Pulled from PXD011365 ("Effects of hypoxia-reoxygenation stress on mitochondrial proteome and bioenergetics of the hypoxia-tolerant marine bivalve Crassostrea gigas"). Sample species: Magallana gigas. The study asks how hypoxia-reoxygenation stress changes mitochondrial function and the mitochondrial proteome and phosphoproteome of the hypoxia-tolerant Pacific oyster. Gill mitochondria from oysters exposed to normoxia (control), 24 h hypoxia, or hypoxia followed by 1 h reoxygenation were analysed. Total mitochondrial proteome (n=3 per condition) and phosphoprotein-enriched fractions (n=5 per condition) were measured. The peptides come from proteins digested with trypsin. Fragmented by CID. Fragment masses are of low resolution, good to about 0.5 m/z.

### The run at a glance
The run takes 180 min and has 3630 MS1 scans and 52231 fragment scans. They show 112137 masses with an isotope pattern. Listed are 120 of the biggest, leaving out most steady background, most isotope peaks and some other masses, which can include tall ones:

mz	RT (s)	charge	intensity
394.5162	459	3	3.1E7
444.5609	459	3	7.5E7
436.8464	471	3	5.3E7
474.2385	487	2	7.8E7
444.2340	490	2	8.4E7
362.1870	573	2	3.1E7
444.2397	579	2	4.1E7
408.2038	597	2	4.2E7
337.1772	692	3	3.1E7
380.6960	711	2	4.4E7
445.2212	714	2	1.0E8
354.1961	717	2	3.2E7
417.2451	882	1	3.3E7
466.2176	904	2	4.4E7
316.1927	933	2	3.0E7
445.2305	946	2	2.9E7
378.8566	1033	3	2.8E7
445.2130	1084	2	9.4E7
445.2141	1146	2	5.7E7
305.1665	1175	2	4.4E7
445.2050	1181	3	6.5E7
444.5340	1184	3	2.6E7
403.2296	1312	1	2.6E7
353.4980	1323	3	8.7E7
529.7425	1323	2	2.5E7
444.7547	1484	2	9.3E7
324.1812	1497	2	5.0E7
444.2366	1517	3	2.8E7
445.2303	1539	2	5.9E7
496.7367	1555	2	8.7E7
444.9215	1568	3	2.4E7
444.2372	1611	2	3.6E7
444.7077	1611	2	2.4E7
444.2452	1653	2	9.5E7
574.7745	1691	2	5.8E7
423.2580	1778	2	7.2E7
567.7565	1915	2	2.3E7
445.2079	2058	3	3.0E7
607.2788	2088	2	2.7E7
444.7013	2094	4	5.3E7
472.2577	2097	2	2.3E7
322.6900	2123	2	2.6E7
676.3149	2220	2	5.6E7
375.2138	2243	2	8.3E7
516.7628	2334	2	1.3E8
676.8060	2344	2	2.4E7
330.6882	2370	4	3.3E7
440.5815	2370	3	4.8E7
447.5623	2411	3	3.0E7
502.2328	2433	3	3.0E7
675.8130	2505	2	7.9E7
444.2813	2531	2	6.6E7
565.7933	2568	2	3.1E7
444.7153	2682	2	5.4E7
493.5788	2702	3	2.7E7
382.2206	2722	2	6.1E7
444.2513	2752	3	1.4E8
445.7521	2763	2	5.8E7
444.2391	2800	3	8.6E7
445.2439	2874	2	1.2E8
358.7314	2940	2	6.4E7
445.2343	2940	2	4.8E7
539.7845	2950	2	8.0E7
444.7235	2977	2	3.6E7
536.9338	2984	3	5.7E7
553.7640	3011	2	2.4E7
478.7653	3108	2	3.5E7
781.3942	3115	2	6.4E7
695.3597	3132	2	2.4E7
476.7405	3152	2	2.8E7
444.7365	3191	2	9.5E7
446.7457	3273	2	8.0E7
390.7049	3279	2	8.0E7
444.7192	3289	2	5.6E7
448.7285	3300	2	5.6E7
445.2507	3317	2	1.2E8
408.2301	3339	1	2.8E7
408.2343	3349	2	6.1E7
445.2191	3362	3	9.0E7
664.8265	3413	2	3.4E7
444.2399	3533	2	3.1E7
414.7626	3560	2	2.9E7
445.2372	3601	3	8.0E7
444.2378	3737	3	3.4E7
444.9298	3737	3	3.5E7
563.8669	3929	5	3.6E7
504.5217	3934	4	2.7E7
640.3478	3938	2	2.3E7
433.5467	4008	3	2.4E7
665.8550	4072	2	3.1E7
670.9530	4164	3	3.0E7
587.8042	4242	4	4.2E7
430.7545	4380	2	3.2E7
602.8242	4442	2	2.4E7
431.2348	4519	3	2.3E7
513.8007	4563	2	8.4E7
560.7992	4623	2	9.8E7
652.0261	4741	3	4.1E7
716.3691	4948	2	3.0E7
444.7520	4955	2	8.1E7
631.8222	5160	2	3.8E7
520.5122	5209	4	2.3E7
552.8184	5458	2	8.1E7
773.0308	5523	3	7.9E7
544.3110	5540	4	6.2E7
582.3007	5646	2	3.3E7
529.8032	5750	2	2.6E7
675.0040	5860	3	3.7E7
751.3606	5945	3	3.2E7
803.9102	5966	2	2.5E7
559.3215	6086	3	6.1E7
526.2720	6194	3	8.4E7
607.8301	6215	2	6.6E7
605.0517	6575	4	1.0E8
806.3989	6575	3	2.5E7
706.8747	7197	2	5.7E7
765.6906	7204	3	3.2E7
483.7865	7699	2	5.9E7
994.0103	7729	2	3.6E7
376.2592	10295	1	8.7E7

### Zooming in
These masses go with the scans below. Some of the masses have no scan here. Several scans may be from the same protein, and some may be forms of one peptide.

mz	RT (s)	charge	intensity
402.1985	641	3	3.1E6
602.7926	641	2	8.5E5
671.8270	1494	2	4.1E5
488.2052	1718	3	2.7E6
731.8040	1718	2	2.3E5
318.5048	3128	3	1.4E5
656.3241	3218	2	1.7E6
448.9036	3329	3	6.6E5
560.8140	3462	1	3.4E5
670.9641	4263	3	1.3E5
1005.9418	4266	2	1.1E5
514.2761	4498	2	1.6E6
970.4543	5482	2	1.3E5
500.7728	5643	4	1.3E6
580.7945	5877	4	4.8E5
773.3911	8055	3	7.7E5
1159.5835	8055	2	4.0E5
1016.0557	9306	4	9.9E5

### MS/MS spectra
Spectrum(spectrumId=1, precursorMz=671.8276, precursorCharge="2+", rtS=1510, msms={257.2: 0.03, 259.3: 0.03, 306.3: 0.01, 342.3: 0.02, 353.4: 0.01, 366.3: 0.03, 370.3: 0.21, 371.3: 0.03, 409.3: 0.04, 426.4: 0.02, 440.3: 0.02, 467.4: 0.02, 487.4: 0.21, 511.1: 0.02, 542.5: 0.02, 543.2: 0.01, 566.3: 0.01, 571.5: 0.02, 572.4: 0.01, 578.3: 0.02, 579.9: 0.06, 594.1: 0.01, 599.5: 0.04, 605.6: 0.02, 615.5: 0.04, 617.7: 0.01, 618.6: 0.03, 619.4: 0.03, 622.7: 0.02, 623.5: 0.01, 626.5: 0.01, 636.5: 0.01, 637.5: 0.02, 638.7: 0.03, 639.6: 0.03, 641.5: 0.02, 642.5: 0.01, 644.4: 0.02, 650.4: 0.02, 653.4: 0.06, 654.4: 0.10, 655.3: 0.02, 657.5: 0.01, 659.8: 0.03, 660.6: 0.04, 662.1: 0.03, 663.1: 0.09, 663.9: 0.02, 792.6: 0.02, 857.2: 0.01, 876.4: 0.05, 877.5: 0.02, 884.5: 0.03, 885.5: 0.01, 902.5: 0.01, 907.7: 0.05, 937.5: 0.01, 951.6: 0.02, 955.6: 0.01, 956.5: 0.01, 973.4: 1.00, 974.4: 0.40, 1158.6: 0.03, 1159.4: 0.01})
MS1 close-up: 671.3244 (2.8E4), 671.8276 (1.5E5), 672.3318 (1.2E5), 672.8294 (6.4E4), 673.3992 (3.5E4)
Assignment: IAGQPPEEDTSAK (0.99)
Source protein: Transglutaminase-like domain-containing protein (A0A8W8K4D7, Magallana gigas)
Peak labels:
342.3: a4
370.3: b4
371.3: b4 isotope
487.4: y9^2
579.9: y11^2
615.5: y12^2
663.1: parent-18^2
876.4: y8
877.5: y8 isotope
973.4: y9
974.4: y9 isotope
1158.6: y11
1159.4: y11 isotope

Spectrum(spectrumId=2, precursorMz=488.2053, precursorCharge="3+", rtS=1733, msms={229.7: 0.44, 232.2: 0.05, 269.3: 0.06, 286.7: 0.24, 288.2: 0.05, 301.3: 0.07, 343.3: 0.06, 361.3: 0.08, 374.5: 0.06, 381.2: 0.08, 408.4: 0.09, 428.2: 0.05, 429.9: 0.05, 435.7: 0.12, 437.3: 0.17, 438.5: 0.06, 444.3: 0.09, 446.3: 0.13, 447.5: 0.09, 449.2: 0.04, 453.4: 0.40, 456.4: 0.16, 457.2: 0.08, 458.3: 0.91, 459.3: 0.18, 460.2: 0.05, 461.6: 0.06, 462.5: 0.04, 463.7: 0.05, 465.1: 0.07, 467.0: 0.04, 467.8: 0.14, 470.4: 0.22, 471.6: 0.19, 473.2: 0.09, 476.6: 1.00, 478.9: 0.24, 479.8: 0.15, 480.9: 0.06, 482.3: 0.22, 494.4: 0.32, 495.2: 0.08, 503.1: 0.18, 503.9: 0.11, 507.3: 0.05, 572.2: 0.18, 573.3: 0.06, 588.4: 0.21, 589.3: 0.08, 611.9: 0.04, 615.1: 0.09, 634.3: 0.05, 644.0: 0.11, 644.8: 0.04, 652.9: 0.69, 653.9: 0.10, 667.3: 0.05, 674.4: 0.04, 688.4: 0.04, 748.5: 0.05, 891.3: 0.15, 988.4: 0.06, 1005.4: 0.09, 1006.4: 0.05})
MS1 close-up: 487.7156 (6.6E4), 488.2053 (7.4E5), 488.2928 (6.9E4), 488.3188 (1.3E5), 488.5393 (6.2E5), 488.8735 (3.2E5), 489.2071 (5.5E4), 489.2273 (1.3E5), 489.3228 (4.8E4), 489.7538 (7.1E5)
Assignment: GTEYHDGMNPEGR (0.99)
Source protein: Transglutaminase-like domain-containing protein (A0A8W8K4D7, Magallana gigas)
Peak labels:
229.7: y4^2
232.2: y2
286.7: y5^2
288.2: b3
361.3: y3
435.7: y11^3
437.3: b8-18^2
446.3: b8^2
458.3: y4
459.3: y4 isotope
482.3: parent-18^3
494.4: b9-18^2
503.1: b9^2
572.2: y5
573.3: y5 isotope
588.4: b5 or y10^2
644.0: y11-18^2
652.9: y11^2
891.3: b8
1005.4: b9
1006.4: b9 isotope

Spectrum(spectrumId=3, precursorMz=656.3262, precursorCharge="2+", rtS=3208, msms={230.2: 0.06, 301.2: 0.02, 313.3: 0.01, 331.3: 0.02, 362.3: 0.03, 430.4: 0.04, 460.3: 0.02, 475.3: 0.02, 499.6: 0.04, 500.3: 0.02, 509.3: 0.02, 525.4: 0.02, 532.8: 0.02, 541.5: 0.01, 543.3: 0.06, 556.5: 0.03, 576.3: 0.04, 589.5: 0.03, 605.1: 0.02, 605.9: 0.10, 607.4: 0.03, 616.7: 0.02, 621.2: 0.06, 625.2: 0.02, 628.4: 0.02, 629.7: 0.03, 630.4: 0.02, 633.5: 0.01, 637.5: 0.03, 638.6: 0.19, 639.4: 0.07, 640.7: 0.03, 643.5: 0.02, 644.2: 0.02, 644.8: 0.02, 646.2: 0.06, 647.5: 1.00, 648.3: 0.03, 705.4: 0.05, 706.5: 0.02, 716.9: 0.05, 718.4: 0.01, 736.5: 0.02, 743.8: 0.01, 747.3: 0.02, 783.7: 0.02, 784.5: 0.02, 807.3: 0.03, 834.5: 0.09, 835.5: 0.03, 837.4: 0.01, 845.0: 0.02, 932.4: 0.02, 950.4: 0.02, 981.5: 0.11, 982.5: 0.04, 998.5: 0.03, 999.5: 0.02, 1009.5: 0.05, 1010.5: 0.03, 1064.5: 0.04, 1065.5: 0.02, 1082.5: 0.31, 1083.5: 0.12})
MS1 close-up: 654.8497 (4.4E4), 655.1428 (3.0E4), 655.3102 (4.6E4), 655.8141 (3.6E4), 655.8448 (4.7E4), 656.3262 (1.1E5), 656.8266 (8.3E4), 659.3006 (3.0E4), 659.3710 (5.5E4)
Assignment: TQTFEETINTK (0.99)
Source protein: Transglutaminase-like domain-containing protein (A0A8W8K4D7, Magallana gigas)
Peak labels:
362.3: y3
460.3: b4-18
475.3: y4
576.3: y5
605.9: y10^2
607.4: b5
647.5: parent-18^2
705.4: y6
706.5: y6 isotope
834.5: y7
835.5: y7 isotope
837.4: b7
981.5: y8
982.5: y8 isotope
1064.5: b9
1082.5: y9
1083.5: y9 isotope

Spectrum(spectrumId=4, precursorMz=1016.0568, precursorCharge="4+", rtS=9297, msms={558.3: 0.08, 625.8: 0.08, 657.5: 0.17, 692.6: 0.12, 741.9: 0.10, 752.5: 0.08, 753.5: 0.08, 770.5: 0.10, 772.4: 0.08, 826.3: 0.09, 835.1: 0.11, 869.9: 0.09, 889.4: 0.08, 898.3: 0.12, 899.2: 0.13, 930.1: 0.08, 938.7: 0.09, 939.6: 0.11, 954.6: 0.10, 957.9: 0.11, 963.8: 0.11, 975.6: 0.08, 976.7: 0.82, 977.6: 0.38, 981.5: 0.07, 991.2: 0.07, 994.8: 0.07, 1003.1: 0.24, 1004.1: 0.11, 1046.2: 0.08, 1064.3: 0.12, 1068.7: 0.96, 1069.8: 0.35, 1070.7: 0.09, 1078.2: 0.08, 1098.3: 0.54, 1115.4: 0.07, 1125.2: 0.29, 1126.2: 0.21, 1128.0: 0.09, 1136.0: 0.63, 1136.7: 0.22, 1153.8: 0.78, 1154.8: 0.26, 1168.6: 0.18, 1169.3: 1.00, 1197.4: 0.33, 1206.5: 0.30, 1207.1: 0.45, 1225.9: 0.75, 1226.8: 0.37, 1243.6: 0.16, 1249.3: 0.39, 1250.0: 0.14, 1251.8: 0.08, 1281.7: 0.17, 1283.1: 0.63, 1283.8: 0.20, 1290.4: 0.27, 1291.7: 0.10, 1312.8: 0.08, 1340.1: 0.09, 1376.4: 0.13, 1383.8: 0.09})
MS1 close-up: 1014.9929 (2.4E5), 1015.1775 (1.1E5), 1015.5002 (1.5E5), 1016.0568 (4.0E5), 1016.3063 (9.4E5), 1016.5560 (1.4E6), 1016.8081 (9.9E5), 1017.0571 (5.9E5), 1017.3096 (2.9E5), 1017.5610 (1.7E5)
Assignment: NTTQLVLTQAEIAVEGSGLLAPQTIDISSPIKPGDEVKK (0.99)
Source protein: Transglutaminase-like domain-containing protein (A0A8W8K4D7, Magallana gigas)
Peak labels:
558.3: b5
752.5: b7-18
770.5: b7
772.4: y7
954.6: b19-18^2
963.8: b19^2
976.7: y18^2
981.5: b9-18
1068.7: y20^2
1098.3: y32^3
1125.2: y21^2
1136.0: y33^3
1153.8: y22^2
1197.4: y23^2
1206.5: y35^3
1225.9: y24^2
1249.3: y36^3
1283.1: y37^3
1290.4: y25^2
1312.8: b12
1340.1: y26^2
1383.8: b13

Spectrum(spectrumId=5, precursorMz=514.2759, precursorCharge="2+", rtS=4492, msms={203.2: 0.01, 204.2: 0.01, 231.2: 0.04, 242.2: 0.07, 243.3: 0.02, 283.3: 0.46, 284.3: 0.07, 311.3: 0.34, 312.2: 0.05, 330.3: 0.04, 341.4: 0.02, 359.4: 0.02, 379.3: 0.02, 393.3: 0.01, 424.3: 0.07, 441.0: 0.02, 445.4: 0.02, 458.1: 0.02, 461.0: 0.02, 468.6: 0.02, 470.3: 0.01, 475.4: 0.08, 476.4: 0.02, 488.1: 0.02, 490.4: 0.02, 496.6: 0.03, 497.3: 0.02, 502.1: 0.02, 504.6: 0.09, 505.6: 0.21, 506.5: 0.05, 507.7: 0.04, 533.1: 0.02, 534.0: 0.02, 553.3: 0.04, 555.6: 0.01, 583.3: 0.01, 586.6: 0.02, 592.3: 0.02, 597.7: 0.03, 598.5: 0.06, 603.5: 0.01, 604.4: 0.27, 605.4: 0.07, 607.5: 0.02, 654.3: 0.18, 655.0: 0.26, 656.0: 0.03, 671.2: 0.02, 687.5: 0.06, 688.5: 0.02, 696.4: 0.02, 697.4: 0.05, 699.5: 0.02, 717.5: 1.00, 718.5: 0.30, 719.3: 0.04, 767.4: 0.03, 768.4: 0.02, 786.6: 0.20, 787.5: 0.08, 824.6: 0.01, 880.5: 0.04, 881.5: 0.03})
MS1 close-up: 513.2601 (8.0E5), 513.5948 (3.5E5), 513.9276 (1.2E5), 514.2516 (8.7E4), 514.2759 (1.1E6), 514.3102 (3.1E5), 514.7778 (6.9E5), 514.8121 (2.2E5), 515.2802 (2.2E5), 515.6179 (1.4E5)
Assignment: FYIETNLK (0.99)
Source protein: Transglutaminase-like domain-containing protein (A0A8W8K4D7, Magallana gigas)
Peak labels:
242.2: y2-18
283.3: a2
311.3: b2
424.3: b3
475.4: y4
476.4: y4 isotope
505.6: parent-18^2
553.3: b4
604.4: y5
605.4: y5 isotope
654.3: b5
717.5: y6
718.5: y6 isotope
880.5: y7

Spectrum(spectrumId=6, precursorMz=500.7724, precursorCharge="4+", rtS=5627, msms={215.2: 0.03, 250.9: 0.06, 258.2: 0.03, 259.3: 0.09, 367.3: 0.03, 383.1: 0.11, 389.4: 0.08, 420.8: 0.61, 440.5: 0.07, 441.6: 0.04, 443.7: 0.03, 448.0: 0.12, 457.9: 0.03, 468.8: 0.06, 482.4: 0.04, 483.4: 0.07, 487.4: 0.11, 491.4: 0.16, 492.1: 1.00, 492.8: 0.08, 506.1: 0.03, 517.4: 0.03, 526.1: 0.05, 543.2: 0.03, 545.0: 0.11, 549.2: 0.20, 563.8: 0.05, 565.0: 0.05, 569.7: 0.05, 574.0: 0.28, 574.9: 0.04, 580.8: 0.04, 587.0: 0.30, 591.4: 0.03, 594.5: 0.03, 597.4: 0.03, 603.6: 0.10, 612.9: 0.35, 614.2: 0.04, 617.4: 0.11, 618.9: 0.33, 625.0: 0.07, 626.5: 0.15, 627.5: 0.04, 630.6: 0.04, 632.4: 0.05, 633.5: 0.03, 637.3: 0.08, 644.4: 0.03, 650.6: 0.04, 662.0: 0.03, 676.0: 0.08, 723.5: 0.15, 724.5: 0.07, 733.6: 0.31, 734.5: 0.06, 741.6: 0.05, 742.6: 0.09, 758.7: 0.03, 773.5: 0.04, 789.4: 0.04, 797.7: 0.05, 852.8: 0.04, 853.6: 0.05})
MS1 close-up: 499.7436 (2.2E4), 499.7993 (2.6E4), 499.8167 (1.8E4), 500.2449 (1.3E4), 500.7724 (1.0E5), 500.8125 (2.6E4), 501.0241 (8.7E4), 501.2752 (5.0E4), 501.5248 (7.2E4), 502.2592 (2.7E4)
Assignment: no peptide assigned

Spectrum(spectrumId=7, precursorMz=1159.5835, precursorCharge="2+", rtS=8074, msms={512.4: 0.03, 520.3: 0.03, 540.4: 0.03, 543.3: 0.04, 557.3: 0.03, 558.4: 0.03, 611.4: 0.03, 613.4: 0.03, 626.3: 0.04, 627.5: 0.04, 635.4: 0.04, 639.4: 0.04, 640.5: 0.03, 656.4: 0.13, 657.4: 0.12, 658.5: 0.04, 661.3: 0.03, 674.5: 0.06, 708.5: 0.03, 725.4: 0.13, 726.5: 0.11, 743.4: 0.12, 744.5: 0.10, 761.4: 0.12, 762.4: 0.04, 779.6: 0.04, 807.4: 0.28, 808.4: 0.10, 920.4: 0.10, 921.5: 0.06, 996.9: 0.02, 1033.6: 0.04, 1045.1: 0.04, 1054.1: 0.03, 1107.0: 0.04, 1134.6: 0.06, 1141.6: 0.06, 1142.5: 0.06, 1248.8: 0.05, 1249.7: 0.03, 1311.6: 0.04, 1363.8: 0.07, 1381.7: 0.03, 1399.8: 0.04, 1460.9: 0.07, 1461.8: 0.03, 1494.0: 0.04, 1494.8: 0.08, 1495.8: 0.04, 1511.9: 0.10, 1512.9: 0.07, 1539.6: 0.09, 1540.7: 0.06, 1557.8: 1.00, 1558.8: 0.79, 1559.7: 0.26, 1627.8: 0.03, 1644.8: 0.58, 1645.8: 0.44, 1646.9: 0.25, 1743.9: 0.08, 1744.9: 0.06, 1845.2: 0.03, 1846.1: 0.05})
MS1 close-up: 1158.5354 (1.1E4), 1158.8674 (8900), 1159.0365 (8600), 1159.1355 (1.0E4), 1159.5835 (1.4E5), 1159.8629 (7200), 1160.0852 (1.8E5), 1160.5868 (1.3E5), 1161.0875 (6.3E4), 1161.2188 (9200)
Assignment: VLNFTVSPPDNTLIGDDMEIK (0.99)
Source protein: Transglutaminase-like domain-containing protein (A0A8W8K4D7, Magallana gigas)
Peak labels:
520.3: y4
557.3: b5-18
635.4: y5
656.4: b6-18
674.5: b6
743.4: b7-18
761.4: b7
762.4: b7 isotope
779.6: y14^2
807.4: y7
808.4: y7 isotope
920.4: y8
921.5: y8 isotope
1033.6: y9
1134.6: y10
1248.8: y11
1249.7: y11 isotope
1363.8: y12
1381.7: b13-17
1460.9: y13
1461.8: y13 isotope
1494.0: b14-18
1494.8: b14-17
1495.8: b14-17 isotope
1511.9: b14
1512.9: b14 isotope
1557.8: y14
1558.8: y14 isotope
1627.8: y15-17
1644.8: y15
1645.8: y15 isotope
1743.9: y16
1744.9: y16 isotope

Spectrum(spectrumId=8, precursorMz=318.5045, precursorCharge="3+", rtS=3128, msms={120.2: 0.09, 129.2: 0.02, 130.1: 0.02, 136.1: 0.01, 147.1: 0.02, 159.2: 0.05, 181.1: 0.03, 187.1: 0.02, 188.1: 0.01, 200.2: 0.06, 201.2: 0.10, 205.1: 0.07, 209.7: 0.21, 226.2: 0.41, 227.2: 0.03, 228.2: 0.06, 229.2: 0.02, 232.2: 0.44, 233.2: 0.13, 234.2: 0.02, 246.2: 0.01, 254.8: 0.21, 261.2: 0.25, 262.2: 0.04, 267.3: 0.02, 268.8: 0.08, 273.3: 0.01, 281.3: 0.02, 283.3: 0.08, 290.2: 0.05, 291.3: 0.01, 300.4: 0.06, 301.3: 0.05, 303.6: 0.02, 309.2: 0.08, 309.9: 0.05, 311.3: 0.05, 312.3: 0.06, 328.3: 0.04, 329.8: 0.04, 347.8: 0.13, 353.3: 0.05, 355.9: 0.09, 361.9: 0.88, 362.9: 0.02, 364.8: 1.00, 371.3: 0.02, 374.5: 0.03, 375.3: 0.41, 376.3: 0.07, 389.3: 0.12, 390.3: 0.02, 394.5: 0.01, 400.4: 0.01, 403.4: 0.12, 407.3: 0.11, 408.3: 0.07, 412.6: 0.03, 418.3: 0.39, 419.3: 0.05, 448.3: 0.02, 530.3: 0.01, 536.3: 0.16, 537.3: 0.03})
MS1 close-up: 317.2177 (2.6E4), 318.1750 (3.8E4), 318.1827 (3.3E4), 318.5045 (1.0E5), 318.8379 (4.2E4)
Assignment: KPYFWGR (0.98)
Source protein: a variant or close relative of Transglutaminase-like domain-containing protein (A0A8W8K4D7, Magallana gigas)
Peak labels:
120.2: imm. F
159.2: imm. W
209.7: y3^2
226.2: b2
232.2: y2
268.8: b4^2
283.3: y4^2
361.9: b5^2
364.8: y5^2
389.3: b3
418.3: y3
419.3: y3 isotope
536.3: b4
537.3: b4 isotope

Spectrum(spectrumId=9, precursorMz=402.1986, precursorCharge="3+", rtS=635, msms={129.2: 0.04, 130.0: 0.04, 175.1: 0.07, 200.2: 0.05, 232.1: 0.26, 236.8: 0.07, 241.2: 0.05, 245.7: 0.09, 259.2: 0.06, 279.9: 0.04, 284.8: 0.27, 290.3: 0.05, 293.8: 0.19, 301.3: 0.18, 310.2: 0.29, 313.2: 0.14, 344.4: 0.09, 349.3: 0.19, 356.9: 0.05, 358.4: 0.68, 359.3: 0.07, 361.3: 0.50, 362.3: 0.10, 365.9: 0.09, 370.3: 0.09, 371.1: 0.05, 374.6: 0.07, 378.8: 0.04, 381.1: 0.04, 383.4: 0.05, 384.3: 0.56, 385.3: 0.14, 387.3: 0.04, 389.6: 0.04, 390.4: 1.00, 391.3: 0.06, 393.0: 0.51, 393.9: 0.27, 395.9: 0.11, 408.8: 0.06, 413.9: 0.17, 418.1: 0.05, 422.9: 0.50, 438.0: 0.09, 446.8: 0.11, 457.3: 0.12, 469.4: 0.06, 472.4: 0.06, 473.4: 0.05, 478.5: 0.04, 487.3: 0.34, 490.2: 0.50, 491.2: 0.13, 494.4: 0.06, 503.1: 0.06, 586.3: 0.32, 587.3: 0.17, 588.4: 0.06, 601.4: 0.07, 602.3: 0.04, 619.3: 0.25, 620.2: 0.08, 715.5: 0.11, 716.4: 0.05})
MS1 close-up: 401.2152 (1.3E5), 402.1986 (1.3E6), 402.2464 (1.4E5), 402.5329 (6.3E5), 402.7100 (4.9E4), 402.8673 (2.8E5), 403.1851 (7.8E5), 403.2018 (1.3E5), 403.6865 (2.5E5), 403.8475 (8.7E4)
Assignment: KALGSEEEEGR (0.99)
Source protein: Transglutaminase-like domain-containing protein (A0A8W8K4D7, Magallana gigas)
Peak labels:
175.1: y1
200.2: b2
232.1: y2
245.7: y4^2
284.8: b6-18^2
293.8: b6^2
301.3: y5-18^2
310.2: y5^2
313.2: b3
349.3: b7-18^2
358.4: b7^2
361.3: y3
362.3: y3 isotope
370.3: b4
374.6: y6^2
413.9: b8-18^2
422.9: b8^2
446.8: y8^2
457.3: b5
487.3: b9^2
490.2: y4
491.2: y4 isotope
586.3: b6
587.3: b6 isotope
619.3: y5
620.2: y5 isotope
715.5: b7
716.4: b7 isotope

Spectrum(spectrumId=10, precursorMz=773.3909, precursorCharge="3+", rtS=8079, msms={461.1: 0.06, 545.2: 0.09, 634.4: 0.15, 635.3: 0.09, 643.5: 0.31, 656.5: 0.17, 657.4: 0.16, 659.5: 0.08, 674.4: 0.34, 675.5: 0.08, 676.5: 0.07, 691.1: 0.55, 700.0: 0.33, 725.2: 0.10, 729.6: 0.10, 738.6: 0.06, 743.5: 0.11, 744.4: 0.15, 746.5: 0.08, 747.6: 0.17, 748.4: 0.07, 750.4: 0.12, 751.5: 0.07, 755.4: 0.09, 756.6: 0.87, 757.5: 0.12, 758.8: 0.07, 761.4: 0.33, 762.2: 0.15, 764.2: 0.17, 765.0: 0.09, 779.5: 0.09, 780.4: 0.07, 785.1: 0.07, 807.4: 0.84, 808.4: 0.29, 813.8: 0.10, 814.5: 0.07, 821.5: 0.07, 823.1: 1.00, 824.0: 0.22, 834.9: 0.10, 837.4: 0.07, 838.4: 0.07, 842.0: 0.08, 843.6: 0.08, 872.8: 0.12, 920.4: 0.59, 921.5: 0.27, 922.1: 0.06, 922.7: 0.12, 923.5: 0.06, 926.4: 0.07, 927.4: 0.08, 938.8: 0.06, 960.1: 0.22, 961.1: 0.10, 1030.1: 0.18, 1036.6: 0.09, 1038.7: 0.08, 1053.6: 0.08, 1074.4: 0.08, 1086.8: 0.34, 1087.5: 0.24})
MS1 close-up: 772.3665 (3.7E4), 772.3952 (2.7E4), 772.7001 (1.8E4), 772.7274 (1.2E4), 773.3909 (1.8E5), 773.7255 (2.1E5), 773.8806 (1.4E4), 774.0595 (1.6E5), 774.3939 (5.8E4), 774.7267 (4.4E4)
The same neutral mass as scan 7, at another charge and at about the same time. Recurring here: that scan's b6, b7, y7, y8 and y14^2.
Assignment: VLNFTVSPPDNTLIGDDMEIK (0.90)
Source protein: Transglutaminase-like domain-containing protein (A0A8W8K4D7, Magallana gigas)
Peak labels:
634.4: b12-18^2
643.5: b12^2
674.4: b6
675.5: b6 isotope
691.1: b13-18^2
700.0: b13^2
743.5: b7-18
744.4: b7-17
747.6: b14-18^2
750.4: y6
751.5: y6 isotope
756.6: b14^2
761.4: b7
779.5: y14^2
785.1: b15^2
807.4: y7
808.4: y7 isotope
823.1: y15^2
872.8: y16^2
920.4: y8
921.5: y8 isotope
1030.1: b19^2
1086.8: b20^2

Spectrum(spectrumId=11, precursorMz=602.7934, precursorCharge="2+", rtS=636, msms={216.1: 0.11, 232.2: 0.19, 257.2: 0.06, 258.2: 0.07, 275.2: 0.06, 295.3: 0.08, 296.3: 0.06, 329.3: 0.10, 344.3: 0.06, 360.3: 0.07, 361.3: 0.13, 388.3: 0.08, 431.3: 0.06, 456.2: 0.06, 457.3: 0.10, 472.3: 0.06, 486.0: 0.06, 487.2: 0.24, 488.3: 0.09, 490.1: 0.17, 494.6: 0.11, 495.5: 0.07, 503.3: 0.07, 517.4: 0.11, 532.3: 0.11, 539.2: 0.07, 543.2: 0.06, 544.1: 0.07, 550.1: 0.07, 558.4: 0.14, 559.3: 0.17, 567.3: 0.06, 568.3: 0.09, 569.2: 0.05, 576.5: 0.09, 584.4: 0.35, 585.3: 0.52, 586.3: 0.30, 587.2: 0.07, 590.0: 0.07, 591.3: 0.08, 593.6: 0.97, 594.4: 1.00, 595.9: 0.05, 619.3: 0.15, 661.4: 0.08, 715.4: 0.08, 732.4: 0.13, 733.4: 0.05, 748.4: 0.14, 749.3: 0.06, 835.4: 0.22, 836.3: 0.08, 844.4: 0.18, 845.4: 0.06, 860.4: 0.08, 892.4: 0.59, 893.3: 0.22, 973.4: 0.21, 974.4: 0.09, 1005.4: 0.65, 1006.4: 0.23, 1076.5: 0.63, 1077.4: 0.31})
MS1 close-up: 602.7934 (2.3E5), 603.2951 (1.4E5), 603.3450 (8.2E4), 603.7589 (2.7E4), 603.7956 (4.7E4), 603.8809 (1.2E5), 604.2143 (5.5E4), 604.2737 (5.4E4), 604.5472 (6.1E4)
Same neutral mass as scan 9, in a different charge state and at about the same time. The peaks in common include that scan's b5, b7, b9^2, y2, y3, y4 and y5.
Assignment: KALGSEEEEGR (0.99)
Source protein: Transglutaminase-like domain-containing protein (A0A8W8K4D7, Magallana gigas)
Peak labels:
232.2: y2
295.3: b3-18
361.3: y3
457.3: b5
472.3: y4-18
487.2: b9^2
490.1: y4
503.3: y9^2
558.4: a6
568.3: b6-18
593.6: parent-18^2
619.3: y5
715.4: b7
748.4: y6
749.3: y6 isotope
835.4: y7
836.3: y7 isotope
844.4: b8
845.4: b8 isotope
892.4: y8
893.3: y8 isotope
973.4: b9
974.4: b9 isotope
1005.4: y9
1006.4: y9 isotope
1076.5: y10
1077.4: y10 isotope

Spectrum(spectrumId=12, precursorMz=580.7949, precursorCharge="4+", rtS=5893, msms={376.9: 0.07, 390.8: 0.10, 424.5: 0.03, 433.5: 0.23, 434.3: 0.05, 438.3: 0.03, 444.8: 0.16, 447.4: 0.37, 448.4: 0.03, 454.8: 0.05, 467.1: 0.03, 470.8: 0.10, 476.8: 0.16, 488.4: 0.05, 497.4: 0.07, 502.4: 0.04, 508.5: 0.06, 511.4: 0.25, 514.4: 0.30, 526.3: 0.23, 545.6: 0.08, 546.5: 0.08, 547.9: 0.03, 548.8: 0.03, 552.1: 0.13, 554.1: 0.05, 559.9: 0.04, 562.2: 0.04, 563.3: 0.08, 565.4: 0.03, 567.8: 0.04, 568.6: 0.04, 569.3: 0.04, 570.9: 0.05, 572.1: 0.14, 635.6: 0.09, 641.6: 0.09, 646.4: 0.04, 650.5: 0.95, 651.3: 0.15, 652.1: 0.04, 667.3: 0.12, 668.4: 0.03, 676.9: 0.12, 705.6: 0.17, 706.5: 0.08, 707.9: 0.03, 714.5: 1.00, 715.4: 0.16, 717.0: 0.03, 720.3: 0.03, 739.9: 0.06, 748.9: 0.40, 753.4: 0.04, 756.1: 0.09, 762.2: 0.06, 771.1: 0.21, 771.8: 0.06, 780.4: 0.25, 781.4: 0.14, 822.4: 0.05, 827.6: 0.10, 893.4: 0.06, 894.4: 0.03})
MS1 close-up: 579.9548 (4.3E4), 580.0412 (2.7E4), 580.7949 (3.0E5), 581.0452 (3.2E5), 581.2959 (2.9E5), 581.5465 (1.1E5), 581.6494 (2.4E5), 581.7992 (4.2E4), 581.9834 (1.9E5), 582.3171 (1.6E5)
Assignment: SDHDVILLQFTYGSRPQESK (0.90)
Source protein: Transglutaminase-like domain-containing protein (A0A8W8K4D7, Magallana gigas)
Peak labels:
390.8: b7^2
444.8: y8^2
447.4: b8^2
476.8: y12^3
511.4: b9^2
514.4: y13^3
526.3: y9^2 or a5
552.1: y14^3
554.1: b5
635.6: b11^2
650.5: y11^2
667.3: b6
668.4: b6 isotope
714.5: y12^2
771.1: y13^2
780.4: b7
781.4: b7 isotope
827.6: y14^2
893.4: b8
894.4: b8 isotope

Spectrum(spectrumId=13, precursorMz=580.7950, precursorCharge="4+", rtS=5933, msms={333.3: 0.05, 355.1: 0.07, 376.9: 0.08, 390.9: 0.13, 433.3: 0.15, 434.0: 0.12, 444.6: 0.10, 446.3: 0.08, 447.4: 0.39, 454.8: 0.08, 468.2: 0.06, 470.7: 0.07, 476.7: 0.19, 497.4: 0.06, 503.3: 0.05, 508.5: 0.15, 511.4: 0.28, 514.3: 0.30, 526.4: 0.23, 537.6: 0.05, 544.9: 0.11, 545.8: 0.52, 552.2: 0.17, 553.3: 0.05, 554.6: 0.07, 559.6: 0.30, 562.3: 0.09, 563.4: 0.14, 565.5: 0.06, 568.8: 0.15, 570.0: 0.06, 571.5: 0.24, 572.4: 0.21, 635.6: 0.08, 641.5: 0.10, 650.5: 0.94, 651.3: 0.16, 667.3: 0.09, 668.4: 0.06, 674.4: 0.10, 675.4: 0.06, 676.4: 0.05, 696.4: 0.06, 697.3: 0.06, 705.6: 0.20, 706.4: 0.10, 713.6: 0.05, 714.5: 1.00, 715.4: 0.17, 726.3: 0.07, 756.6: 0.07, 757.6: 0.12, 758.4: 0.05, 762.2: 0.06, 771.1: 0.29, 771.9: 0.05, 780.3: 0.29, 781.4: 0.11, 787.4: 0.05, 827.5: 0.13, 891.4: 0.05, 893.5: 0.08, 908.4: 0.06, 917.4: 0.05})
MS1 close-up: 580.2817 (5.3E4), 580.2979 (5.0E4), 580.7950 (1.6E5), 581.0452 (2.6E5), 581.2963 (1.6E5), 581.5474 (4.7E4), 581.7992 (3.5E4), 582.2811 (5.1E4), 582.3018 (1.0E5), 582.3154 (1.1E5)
Same precursor as scan 12. The peaks in common include scan 12's b9^2, b11^2, y11^2, y12^2, y12^3, y13^2, y14^2 and y14^3.
Assignment: SDHDVILLQFTYGSRPQESK (0.99)
Source protein: Transglutaminase-like domain-containing protein (A0A8W8K4D7, Magallana gigas)
Peak labels:
390.9: b7^2
434.0: y11^3
447.4: b8^2
476.7: y12^3
511.4: b9^2
552.2: y14^3
635.6: b11^2
650.5: y11^2
667.3: b6
714.5: y12^2
771.1: y13^2
780.3: b7
781.4: b7 isotope
827.5: y14^2
893.5: b8

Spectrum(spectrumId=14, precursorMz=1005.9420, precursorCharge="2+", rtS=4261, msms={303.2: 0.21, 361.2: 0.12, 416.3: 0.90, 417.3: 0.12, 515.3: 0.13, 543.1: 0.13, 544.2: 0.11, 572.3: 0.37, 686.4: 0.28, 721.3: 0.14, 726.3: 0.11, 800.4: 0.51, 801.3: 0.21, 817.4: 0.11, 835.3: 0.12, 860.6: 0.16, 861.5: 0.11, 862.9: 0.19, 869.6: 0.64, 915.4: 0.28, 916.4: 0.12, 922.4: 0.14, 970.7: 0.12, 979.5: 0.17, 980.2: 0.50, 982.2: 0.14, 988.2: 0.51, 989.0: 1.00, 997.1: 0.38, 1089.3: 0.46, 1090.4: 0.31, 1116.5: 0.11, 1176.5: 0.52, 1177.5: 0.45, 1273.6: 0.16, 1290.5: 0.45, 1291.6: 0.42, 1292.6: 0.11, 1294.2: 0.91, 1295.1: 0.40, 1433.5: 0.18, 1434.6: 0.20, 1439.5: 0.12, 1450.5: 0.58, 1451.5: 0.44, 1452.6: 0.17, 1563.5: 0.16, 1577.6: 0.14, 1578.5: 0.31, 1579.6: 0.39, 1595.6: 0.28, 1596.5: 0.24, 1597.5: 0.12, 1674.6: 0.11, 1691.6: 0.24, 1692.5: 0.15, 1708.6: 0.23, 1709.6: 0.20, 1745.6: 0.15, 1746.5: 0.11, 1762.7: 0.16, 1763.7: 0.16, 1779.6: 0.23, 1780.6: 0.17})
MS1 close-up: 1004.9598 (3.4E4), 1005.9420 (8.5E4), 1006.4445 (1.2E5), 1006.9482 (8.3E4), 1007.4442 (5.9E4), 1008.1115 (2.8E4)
Assignment: C(cam)LSSLC(cam)NSC(pam)DNNGVLAGR (0.90)
Source protein: Transglutaminase-like domain-containing protein (A0A8W8K4D7, Magallana gigas)
Peak labels:
303.2: y3
361.2: b3
416.3: y4
417.3: y4 isotope
515.3: y5
543.1: b5-18
572.3: y6
686.4: y7
721.3: b6
800.4: y8
801.3: y8 isotope
835.3: b7
869.6: y16^2
915.4: y9
916.4: y9 isotope
922.4: b8
997.1: parent-18^2
1089.3: y10
1090.4: y10 isotope
1176.5: y11
1177.5: y11 isotope
1290.5: y12
1291.6: y12 isotope
1433.5: y13-17
1434.6: y13-17 isotope
1439.5: b12
1450.5: y13
1451.5: y13 isotope
1577.6: b14-18
1578.5: b14-17
1595.6: b14
1596.5: b14 isotope
1691.6: b15-17
1692.5: b15-17 isotope
1708.6: b15
1709.6: b15 isotope
1762.7: b16-17
1763.7: b16-17 isotope
1779.6: b16
1780.6: b16 isotope

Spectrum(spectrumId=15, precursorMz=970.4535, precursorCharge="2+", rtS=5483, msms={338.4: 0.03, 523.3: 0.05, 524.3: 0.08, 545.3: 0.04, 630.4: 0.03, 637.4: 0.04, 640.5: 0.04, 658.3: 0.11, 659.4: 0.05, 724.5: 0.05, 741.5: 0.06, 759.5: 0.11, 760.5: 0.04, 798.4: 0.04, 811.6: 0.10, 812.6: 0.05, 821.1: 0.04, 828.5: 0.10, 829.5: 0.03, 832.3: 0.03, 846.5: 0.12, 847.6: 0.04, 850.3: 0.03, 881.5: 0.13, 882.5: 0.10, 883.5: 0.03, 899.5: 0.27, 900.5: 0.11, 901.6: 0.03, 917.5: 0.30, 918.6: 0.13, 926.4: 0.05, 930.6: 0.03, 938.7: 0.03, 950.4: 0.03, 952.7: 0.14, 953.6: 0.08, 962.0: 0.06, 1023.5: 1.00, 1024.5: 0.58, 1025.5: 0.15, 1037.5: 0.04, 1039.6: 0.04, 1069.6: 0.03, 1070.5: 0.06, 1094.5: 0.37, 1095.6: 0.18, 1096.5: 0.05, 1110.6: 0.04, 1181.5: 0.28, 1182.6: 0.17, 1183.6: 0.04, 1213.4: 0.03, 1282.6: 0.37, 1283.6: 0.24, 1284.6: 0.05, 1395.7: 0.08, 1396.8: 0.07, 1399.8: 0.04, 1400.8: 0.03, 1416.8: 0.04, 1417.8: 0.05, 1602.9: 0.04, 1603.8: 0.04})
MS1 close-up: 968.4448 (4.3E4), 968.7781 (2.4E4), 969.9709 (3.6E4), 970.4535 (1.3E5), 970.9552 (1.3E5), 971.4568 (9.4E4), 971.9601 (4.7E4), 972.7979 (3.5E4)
Assignment: GLEC(pam)AITSAPDSSIGEYR (0.70) or none of these (0.30)
Source protein: Transglutaminase-like domain-containing protein (A0A8W8K4D7, Magallana gigas), if the peptide is right
Peak labels:
524.3: y4
545.3: b5
630.4: a6
637.4: y5
640.5: b6-18
658.3: b6
659.4: b6 isotope
724.5: y6
741.5: b7-18
759.5: b7
760.5: b7 isotope
811.6: y7
812.6: y7 isotope
821.1: y15^2
828.5: b8-18
846.5: b8
847.6: b8 isotope
899.5: b9-18
900.5: b9-18 isotope
917.5: b9
918.6: b9 isotope
926.4: y8
1023.5: y9
1024.5: y9 isotope
1094.5: y10
1095.6: y10 isotope
1181.5: y11
1182.6: y11 isotope
1282.6: y12
1283.6: y12 isotope
1395.7: y13
1396.8: y13 isotope
1416.8: b14
1602.9: b16
1603.8: b16 isotope

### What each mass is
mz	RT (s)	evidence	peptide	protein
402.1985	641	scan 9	KALGSEEEEGR	Transglutaminase-like domain-containing protein (A0A8W8K4D7)
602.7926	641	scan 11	KALGSEEEEGR	Transglutaminase-like domain-containing protein (A0A8W8K4D7)
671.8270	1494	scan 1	IAGQPPEEDTSAK	Transglutaminase-like domain-containing protein (A0A8W8K4D7)
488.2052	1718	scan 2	GTEYHDGMNPEGR	Transglutaminase-like domain-containing protein (A0A8W8K4D7)
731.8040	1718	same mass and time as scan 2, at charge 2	GTEYHDGMNPEGR	Transglutaminase-like domain-containing protein (A0A8W8K4D7)
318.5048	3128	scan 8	KPYFWGR	a variant or close relative of Transglutaminase-like domain-containing protein (A0A8W8K4D7)
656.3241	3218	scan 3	TQTFEETINTK	Transglutaminase-like domain-containing protein (A0A8W8K4D7)
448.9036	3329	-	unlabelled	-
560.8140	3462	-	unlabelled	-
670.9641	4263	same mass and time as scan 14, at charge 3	C(cam)LSSLC(cam)NSC(pam)DNNGVLAGR	Transglutaminase-like domain-containing protein (A0A8W8K4D7)
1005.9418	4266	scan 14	C(cam)LSSLC(cam)NSC(pam)DNNGVLAGR	Transglutaminase-like domain-containing protein (A0A8W8K4D7)
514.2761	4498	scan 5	FYIETNLK	Transglutaminase-like domain-containing protein (A0A8W8K4D7)
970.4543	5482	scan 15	GLEC(pam)AITSAPDSSIGEYR (uncertain)	Transglutaminase-like domain-containing protein (A0A8W8K4D7), if the peptide is right
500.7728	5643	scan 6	unlabelled	-
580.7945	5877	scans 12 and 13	SDHDVILLQFTYGSRPQESK	Transglutaminase-like domain-containing protein (A0A8W8K4D7)
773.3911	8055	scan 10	VLNFTVSPPDNTLIGDDMEIK	Transglutaminase-like domain-containing protein (A0A8W8K4D7)
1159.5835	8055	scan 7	VLNFTVSPPDNTLIGDDMEIK	Transglutaminase-like domain-containing protein (A0A8W8K4D7)
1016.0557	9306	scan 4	NTTQLVLTQAEIAVEGSGLLAPQTIDISSPIKPGDEVKK	Transglutaminase-like domain-containing protein (A0A8W8K4D7)

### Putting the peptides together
- Scans 1, 2, 3, 4, 5, 7, 8, 9, 10, 11, 12, 13 and 14: 10 peptides of Transglutaminase-like domain-containing protein (A0A8W8K4D7, Magallana gigas) or of its close relatives. Scan 15 may belong here too.